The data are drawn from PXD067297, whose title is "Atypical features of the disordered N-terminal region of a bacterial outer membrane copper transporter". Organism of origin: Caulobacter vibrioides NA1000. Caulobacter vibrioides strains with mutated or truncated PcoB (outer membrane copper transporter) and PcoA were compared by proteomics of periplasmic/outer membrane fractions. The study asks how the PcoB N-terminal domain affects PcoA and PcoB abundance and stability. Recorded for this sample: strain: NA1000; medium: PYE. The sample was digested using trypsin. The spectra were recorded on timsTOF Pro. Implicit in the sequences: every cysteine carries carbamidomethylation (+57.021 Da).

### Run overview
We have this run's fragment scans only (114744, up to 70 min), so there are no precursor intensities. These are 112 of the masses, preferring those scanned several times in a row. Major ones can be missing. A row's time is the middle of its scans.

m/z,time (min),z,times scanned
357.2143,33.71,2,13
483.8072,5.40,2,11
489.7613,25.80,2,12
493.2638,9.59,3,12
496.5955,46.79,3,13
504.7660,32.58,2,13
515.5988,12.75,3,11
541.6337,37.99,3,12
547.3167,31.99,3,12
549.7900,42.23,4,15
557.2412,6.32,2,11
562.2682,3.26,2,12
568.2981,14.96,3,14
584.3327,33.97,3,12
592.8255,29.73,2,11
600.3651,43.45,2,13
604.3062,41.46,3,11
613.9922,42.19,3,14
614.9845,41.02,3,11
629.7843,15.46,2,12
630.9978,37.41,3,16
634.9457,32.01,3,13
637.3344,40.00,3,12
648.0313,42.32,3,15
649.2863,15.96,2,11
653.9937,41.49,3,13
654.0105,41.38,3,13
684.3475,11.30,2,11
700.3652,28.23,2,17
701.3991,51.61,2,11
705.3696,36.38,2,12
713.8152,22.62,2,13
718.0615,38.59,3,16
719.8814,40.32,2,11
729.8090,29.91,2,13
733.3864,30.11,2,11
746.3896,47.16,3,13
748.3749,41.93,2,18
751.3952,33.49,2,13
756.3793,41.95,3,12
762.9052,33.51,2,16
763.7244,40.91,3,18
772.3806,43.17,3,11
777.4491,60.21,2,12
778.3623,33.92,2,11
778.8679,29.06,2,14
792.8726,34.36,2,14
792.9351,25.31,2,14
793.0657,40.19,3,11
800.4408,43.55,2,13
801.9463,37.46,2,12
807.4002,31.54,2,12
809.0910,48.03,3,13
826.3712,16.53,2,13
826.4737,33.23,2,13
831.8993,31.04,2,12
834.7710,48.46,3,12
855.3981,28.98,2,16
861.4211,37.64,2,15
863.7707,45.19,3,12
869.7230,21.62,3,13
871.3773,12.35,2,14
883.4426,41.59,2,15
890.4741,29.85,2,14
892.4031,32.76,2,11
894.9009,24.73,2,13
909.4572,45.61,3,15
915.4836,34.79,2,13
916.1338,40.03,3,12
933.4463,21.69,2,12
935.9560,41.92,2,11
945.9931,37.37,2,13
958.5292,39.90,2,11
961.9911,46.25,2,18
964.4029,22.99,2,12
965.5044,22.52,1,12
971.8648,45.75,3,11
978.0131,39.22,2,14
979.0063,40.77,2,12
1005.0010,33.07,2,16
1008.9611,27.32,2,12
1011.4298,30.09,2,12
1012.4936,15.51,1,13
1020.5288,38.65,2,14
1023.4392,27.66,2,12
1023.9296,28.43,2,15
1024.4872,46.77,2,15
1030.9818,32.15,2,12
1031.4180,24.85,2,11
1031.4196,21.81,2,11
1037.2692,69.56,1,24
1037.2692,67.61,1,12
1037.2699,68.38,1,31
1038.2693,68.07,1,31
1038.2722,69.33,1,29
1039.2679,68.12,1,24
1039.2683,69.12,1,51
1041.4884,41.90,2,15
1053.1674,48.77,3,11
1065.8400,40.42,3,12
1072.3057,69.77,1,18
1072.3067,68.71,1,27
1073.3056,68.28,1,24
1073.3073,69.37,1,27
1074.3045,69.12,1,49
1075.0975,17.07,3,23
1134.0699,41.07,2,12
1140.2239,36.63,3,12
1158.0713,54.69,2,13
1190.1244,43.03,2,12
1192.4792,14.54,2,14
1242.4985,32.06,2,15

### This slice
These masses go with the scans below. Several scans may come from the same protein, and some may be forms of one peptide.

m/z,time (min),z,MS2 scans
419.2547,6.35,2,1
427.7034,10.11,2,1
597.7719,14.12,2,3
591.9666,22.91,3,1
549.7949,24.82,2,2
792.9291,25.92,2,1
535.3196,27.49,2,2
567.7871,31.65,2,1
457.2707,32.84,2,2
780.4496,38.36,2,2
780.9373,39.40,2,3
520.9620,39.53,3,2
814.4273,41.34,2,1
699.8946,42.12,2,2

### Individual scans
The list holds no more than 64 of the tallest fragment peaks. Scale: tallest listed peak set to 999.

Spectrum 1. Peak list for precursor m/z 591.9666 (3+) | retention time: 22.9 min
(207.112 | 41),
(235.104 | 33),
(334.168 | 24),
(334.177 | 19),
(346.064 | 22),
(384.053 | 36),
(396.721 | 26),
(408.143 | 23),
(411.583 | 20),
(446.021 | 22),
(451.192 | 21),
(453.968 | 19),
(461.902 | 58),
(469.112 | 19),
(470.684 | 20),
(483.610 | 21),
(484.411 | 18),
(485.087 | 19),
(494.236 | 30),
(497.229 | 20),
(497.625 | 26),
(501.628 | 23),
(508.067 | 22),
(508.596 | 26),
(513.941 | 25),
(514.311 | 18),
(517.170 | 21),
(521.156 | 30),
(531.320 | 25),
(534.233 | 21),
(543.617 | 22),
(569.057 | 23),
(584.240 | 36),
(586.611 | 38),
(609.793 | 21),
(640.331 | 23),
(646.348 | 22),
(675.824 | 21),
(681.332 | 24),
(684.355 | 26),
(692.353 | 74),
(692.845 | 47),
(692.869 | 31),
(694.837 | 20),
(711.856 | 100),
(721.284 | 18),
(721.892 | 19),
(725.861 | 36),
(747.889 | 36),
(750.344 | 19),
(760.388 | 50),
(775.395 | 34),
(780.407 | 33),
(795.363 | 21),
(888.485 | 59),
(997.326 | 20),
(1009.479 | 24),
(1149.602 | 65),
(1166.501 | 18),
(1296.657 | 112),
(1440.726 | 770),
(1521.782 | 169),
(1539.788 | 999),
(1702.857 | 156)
Proposed peptides:
1. AYVGSFNFKGGDQQKK [almost certain, 99%]
Protein: Energy-dependent translational throttle protein EttA (ettA, A0A0H3CA59)
Matched peaks:
y4: 531.320
y5: 646.348
y7: 760.388
y8: 888.485
y10: 1149.602
y11: 1296.657
y12++: 692.353
y13: 1440.726
y14: 1539.788
y15: 1702.857
b2: 235.104
b3: 334.177
b14++: 750.344
y11-NH3++: 640.331
y13-H2O++: 711.856
y14-H2O: 1521.782
a2: 207.112

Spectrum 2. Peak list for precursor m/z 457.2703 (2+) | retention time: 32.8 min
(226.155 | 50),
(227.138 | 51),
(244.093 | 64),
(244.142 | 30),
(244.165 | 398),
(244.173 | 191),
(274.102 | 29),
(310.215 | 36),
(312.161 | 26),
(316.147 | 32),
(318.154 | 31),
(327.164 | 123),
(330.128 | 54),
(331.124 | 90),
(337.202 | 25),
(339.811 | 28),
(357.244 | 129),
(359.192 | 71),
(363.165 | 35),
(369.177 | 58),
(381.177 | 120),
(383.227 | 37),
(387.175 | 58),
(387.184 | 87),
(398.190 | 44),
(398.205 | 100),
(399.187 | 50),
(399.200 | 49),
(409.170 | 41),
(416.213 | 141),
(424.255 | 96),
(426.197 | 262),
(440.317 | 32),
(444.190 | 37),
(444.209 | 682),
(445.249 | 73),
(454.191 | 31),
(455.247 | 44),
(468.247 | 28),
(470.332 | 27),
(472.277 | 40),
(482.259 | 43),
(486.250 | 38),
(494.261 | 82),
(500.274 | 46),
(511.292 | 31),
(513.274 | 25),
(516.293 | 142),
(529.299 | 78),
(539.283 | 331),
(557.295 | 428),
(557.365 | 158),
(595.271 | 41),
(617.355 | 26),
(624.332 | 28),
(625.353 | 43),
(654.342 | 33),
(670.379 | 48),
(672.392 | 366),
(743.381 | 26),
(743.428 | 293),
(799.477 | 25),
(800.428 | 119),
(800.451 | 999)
Proposed peptides:
1. LGADSLIPK [almost certain, 99%]
Protein: Energy-dependent translational throttle protein EttA (ettA, A0A0H3CA59)
Matched peaks:
y2: 244.165
y3: 357.244
y4: 470.332
y5: 557.365
y6: 672.392
y7: 743.428
y8: 800.451
b5: 444.209
b6: 557.295
b7: 670.379
y2-H2O: 226.155
y2-NH3: 227.138
b5-H2O: 426.197
b6-H2O: 539.283
a5: 416.213
a6: 529.299
int(GAD): 244.093
int(ADS): 274.102
int(DSL): 316.147
int(GADS): 331.124
int(ADSL): 387.184

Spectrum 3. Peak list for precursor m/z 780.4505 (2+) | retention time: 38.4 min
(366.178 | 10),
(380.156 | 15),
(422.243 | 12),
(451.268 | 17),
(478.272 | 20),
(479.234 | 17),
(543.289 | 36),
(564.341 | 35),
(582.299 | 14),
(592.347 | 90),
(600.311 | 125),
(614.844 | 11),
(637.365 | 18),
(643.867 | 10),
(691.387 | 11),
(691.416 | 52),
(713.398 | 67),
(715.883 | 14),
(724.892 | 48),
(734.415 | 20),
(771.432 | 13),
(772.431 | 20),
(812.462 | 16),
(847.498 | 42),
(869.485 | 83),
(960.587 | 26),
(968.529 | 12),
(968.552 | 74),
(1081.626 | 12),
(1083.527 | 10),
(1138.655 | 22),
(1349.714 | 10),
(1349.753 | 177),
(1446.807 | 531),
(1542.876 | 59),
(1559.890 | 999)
Proposed peptides:
1. LPPNGIVGVIGPNGAGK [almost certain, 99%]
Protein: Energy-dependent translational throttle protein EttA (ettA, A0A0H3CA59)
Matched peaks:
y6: 543.289
y7: 600.311
y8: 713.398
y9: 812.462
y10: 869.485
y11: 968.552
y13: 1138.655
y15: 1349.753
y16: 1446.807
b4: 422.243
b6: 592.347
b7: 691.416
b9: 847.498
b10: 960.587
precursor: 1559.890
int(PPNG): 366.178

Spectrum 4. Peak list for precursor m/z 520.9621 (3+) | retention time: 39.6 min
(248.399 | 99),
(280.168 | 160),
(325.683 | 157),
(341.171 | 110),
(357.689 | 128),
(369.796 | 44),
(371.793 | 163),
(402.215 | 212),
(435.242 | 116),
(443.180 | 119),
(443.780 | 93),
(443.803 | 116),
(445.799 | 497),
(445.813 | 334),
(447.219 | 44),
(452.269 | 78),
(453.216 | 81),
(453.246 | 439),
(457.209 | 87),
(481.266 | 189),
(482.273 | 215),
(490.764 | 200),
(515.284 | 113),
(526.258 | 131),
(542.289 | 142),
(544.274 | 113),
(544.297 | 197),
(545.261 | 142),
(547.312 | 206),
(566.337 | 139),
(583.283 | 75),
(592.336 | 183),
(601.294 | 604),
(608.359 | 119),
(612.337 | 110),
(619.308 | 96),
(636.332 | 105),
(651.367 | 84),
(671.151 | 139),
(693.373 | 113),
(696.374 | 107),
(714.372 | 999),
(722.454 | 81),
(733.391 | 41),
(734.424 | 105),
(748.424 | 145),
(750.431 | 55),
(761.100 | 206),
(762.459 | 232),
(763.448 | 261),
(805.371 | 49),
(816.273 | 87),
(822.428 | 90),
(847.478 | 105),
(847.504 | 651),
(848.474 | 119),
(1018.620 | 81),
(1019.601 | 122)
Against scan 3, the neutral mass is about 0.98 Da heavier. Shared peaks include scan 3's b6 and b9. Shifted by that mass: that scan's y6 to 544.274, y7 to 601.294, y8 to 714.372.
Proposed peptides:
1. LPPNGIVGVIGPN(+0.98)GAGK [about even, 60%]
Protein: Energy-dependent translational throttle protein EttA (ettA, A0A0H3CA59), if the peptide is right
Matched peaks:
y5: 447.219
y6: 544.274
y7: 601.294
y8: 714.372
y8++: 357.689
b6: 592.336
b8: 748.424
b9: 847.504
precursor-NH3+++: 515.284

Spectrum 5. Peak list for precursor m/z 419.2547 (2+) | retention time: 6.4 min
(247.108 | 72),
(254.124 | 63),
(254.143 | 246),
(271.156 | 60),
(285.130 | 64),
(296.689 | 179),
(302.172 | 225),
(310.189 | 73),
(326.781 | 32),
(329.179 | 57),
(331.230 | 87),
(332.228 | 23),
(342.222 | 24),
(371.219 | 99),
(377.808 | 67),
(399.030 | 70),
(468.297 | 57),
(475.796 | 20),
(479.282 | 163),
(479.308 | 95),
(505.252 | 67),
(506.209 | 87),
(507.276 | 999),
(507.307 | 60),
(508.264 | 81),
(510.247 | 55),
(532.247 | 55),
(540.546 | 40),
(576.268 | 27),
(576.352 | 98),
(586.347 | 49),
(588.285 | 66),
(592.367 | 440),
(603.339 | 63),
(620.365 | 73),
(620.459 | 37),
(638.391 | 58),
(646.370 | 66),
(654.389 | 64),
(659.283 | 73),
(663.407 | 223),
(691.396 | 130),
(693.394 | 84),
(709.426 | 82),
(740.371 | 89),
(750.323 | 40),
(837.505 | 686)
Proposed peptides:
1. NRVHLAK [highly likely, 95%]
Protein: Energy-dependent translational throttle protein EttA (ettA, A0A0H3CA59)
Matched peaks:
y3: 331.230
y4: 468.297
b2: 271.156
b4: 507.276
b4++: 254.143
b5: 620.365
b6: 691.396
b2-NH3: 254.124
b5-NH3: 603.339
b5-NH3++: 302.172
a3: 342.222
a4: 479.282
a5: 592.367
a6: 663.407
precursor: 837.505

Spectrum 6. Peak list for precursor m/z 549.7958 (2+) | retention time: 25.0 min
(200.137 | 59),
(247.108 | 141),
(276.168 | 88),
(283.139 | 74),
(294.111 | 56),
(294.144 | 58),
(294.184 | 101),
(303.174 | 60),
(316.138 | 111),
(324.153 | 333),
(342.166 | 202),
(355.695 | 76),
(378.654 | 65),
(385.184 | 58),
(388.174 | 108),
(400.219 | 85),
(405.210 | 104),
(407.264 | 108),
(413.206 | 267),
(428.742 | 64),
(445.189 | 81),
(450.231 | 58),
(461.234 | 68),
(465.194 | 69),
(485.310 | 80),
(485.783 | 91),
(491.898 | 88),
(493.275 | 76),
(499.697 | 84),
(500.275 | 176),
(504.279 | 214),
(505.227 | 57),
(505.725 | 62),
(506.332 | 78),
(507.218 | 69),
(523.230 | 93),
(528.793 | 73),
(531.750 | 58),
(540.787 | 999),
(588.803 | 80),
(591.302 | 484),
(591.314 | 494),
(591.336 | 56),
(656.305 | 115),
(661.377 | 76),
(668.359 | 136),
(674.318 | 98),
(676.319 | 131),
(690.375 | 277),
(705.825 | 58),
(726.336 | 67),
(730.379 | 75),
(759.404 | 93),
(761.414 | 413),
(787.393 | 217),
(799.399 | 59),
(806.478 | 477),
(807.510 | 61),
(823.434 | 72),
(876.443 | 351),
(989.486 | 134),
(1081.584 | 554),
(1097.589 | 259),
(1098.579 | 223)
Proposed peptides:
1. EYGDKVLFK [almost certain, 98%]
Protein: Energy-dependent translational throttle protein EttA (ettA, A0A0H3CA59)
Matched peaks:
y2: 294.184
y3: 407.264
y4: 506.332
y7: 806.478
y2-H2O: 276.168
b6-H2O: 674.318
b7-H2O: 787.393
precursor-H2O++: 540.787
precursor: 1098.579
int(GDKV): 400.219

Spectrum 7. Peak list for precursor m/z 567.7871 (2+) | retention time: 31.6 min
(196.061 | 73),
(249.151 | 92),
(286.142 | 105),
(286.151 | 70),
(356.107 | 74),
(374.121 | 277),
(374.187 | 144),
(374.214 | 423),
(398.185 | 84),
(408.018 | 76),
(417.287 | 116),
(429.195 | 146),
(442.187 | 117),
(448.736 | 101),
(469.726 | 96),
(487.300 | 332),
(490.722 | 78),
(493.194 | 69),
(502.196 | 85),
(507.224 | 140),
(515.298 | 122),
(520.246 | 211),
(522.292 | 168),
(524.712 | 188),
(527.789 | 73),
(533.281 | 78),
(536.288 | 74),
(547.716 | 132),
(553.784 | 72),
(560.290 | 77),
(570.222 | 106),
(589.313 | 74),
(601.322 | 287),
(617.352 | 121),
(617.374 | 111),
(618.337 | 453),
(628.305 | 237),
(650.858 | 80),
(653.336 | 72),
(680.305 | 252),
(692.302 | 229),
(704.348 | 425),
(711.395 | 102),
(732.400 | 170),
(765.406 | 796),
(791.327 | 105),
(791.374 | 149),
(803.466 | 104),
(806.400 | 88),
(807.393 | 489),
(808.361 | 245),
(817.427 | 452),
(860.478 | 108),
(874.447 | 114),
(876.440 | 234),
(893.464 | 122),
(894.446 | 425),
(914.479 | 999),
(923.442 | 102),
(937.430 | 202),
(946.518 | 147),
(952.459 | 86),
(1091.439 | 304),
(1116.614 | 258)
Proposed peptides: not identified

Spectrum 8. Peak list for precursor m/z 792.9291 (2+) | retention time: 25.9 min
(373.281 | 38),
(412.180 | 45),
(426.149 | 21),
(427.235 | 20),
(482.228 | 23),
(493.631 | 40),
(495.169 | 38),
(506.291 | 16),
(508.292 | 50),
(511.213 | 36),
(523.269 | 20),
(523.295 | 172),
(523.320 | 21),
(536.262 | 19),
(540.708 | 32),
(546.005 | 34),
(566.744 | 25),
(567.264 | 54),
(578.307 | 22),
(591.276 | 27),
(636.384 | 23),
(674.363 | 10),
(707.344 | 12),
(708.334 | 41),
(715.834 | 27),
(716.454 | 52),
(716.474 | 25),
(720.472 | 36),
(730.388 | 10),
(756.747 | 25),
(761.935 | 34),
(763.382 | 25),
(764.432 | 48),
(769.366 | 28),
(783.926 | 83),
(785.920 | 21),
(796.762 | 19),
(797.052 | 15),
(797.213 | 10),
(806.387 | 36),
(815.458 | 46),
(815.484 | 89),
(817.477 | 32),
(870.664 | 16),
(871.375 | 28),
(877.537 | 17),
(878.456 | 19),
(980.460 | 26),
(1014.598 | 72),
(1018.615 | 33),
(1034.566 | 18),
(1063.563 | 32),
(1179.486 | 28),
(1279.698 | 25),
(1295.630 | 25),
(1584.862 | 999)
Proposed peptides:
1. AAQTQAHIQIPPGPR [highly likely, 90%]
Protein: Energy-dependent translational throttle protein EttA (ettA, A0A0H3CA59)
Matched peaks:
y5: 523.295
y6: 636.384
y7: 764.432
y8: 877.537
y9: 1014.598
b7: 708.334
b5-H2O: 482.228
b10-NH3++: 523.269
precursor-H2O++: 783.926
precursor: 1584.862

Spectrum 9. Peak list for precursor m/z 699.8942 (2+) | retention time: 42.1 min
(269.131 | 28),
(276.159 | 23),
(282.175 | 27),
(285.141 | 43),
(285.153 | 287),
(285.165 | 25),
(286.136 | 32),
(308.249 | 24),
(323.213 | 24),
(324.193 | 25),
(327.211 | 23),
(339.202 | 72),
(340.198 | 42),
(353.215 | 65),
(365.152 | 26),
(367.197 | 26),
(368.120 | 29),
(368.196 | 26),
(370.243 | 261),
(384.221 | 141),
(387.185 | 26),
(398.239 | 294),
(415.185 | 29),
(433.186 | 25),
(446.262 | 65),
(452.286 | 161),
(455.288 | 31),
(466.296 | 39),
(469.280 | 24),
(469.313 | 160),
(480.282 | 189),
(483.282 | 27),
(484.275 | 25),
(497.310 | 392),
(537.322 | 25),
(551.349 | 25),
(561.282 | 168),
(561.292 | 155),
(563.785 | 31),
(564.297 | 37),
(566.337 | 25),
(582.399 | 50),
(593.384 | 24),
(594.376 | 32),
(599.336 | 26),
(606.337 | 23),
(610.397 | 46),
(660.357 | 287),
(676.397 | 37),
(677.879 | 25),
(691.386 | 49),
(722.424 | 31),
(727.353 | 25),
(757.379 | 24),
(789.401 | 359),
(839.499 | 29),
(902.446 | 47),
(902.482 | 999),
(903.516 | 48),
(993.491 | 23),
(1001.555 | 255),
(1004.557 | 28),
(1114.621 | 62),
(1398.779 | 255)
Proposed peptides:
1. LGNLVLEVN(+0.98)GLEK [almost certain, 99%]
Protein: Energy-dependent translational throttle protein EttA (ettA, A0A0H3CA59)
Matched peaks:
y2: 276.159
y4: 446.262
y5: 561.292
y6: 660.357
y7: 789.401
y8: 902.482
y9: 1001.555
y10: 1114.621
b3: 285.153
b4: 398.239
b5: 497.310
b6: 610.397
y11-NH3++: 606.337
b5-NH3: 480.282
a4: 370.243
a5: 469.313
a6: 582.399
precursor-NH3++: 691.386
precursor: 1398.779
int(N(+0.98)GLE): 415.185
int(LVLE): 455.288

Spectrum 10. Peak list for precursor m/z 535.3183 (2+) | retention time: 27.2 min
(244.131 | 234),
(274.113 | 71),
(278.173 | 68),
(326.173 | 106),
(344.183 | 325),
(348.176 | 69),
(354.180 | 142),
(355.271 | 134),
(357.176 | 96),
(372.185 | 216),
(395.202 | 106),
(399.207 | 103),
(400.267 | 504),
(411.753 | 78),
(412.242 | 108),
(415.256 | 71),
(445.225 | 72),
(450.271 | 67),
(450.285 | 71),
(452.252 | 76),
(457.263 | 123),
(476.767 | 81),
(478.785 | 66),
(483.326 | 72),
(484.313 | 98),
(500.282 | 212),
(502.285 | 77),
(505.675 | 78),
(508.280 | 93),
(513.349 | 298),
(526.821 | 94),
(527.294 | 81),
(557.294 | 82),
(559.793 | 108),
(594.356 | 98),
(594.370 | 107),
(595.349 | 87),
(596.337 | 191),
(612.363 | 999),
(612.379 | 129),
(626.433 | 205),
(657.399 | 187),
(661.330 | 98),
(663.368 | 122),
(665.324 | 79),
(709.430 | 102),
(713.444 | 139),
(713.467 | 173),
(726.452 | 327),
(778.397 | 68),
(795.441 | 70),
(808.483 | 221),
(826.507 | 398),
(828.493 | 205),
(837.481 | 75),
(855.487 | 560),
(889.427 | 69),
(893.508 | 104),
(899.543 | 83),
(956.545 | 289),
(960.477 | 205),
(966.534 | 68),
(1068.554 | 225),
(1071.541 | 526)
Compared with scan 2, this peptide measures about 156.10 Da heavier. Shared peaks include scan 2's b6. Moved by the same mass: scan 2's y2 to 400.267 (y3 here), y3 to 513.349 (y4 here), y4 to 626.433 (y5 here), y5 to 713.467 (y6 here), y6 to 828.493 (y7 here).
Proposed peptides:
1. LGADSLIPKR [almost certain, 99%]
Protein: Energy-dependent translational throttle protein EttA (ettA, A0A0H3CA59)
Matched peaks:
y3: 400.267
y4: 513.349
y5: 626.433
y6: 713.467
y7: 828.493
y8: 899.543
y8++: 450.271
y9: 956.545
y9++: 478.785
b4: 357.176
b6: 557.294

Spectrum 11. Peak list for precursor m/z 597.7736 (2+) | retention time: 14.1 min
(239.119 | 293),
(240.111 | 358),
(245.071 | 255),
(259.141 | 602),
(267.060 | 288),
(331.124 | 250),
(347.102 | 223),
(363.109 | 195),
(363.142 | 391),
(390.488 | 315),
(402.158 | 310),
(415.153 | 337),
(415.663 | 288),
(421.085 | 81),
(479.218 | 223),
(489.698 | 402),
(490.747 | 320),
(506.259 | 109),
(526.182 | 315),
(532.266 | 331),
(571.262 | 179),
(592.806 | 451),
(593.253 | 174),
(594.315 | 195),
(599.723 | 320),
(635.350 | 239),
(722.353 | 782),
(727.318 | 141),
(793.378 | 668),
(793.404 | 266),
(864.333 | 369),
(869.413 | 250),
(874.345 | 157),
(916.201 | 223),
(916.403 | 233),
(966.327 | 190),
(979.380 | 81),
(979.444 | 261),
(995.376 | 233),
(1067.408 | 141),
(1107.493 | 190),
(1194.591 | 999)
Proposed peptides: no peptide assigned

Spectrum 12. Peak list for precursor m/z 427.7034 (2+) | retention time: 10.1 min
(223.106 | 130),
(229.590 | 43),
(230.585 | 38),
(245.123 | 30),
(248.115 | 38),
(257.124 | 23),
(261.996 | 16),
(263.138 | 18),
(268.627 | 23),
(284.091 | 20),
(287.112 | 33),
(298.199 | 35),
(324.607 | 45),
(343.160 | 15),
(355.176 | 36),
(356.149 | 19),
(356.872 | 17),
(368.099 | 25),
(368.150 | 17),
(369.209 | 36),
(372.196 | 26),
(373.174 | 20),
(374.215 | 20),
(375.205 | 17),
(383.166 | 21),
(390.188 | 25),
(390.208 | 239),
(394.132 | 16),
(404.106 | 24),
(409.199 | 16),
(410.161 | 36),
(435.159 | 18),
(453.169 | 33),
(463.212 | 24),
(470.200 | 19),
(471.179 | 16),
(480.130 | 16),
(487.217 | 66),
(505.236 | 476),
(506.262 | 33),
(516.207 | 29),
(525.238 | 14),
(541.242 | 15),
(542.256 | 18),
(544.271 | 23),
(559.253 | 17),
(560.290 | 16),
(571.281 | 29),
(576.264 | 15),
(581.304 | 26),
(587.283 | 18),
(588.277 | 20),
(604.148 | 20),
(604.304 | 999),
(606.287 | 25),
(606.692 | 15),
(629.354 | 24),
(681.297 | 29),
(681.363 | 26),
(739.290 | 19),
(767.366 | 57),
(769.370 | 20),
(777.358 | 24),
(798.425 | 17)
Proposed peptides:
1. SYVDQSR [almost certain, 98%]
Protein: Energy-dependent translational throttle protein EttA (ettA, A0A0H3CA59)
Matched peaks:
y3: 390.208
y4: 505.236
y5: 604.304
y6: 767.366
y2-NH3: 245.123
y3-H2O: 372.196
y4-H2O: 487.217
y5-NH3: 587.283
a2: 223.106
int(YV): 263.138
int(VDQ): 343.160

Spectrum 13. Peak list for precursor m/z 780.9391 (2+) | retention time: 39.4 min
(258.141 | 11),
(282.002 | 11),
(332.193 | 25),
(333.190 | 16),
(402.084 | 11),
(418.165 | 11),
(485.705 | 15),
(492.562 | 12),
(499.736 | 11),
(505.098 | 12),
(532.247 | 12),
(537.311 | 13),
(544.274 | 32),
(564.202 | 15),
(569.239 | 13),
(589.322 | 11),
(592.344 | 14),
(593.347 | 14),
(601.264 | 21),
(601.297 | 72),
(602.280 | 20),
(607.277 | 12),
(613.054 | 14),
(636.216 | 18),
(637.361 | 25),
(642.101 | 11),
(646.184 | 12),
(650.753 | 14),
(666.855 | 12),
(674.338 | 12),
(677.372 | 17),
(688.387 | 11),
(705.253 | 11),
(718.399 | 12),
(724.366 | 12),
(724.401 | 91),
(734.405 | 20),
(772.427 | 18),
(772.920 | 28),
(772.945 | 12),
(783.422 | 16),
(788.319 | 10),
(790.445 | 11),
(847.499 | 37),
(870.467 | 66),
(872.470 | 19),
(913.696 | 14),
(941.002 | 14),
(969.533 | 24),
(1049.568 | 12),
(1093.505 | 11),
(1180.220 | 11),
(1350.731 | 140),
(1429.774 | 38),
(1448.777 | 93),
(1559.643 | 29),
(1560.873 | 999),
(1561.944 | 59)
Compared with scan 3, the neutral mass is about 0.98 Da heavier. Recurring here: scan 3's b6 and b9. Shifted by that mass: that scan's y6 to 544.274, y7 to 601.297, y10 to 870.467, y11 to 969.533, y15 to 1350.731.
Proposed peptides:
1. LPPNGIVGVIGPN(+0.98)GAGK [highly likely, 90%]
Protein: Energy-dependent translational throttle protein EttA (ettA, A0A0H3CA59)
Matched peaks:
y4: 332.193
y6: 544.274
y7: 601.297
y10: 870.467
y11: 969.533
y15: 1350.731
y16++: 724.401
b6: 592.344
b9: 847.499
y3-NH3: 258.141
precursor-NH3++: 772.427
precursor: 1560.873

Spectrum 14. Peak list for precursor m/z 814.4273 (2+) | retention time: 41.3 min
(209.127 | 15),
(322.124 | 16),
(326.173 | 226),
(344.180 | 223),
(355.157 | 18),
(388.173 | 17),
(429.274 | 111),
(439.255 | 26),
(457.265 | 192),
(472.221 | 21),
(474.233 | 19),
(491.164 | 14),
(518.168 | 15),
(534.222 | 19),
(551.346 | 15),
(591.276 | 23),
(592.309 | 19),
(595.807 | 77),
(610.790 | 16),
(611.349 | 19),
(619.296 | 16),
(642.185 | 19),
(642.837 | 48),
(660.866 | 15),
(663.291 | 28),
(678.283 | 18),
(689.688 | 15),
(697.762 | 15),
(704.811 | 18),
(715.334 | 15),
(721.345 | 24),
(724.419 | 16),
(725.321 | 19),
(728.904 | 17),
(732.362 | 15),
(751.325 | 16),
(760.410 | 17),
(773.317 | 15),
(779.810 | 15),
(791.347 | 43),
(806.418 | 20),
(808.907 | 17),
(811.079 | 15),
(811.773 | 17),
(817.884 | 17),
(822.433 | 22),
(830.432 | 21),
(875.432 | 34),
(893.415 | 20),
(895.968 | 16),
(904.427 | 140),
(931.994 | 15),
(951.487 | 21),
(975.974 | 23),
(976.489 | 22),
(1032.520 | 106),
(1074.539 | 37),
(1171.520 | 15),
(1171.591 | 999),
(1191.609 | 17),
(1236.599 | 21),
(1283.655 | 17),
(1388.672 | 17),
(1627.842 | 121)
Proposed peptides:
1. ETLIPGIIQCEQAR [almost certain, 99%]
Protein: Bacterioferritin (CCNA_03371, A0A0H3CC54)
Matched peaks:
y5: 663.291
y6: 791.347
y7: 904.427
y9: 1074.539
y10: 1171.591
y11++: 642.837
b3: 344.180
b4: 457.265
b6: 611.349
b7: 724.419
b3-H2O: 326.173
b4-H2O: 439.255
a4: 429.274
precursor: 1627.842

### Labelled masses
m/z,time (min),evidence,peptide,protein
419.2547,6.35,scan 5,NRVHLAK,ettA
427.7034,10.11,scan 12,SYVDQSR,ettA
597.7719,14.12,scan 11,unlabelled,-
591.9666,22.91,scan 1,AYVGSFNFKGGDQQKK,ettA
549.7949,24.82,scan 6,EYGDKVLFK,ettA
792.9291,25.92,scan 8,AAQTQAHIQIPPGPR,ettA
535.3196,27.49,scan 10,LGADSLIPKR,ettA
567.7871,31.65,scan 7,unlabelled,-
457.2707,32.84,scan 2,LGADSLIPK,ettA
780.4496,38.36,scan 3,LPPNGIVGVIGPNGAGK,ettA
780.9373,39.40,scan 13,LPPNGIVGVIGPN(+0.98)GAGK,ettA
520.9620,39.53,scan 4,LPPNGIVGVIGPN(+0.98)GAGK (uncertain),"ettA, if the peptide is right"
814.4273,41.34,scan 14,ETLIPGIIQCEQAR,Bacterioferritin (A0A0H3CC54)
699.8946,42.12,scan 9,LGNLVLEVN(+0.98)GLEK,ettA

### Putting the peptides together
- Scans 1, 2, 3, 5, 6, 8, 9, 10, 12 and 13: 9 peptides of Energy-dependent translational throttle protein EttA (ettA, A0A0H3CA59). These scans cover residues 304-340, 346-362, 389-395, 426-441, 451-457 and 538-547 of its 555 residues. Scan 4 may belong here too.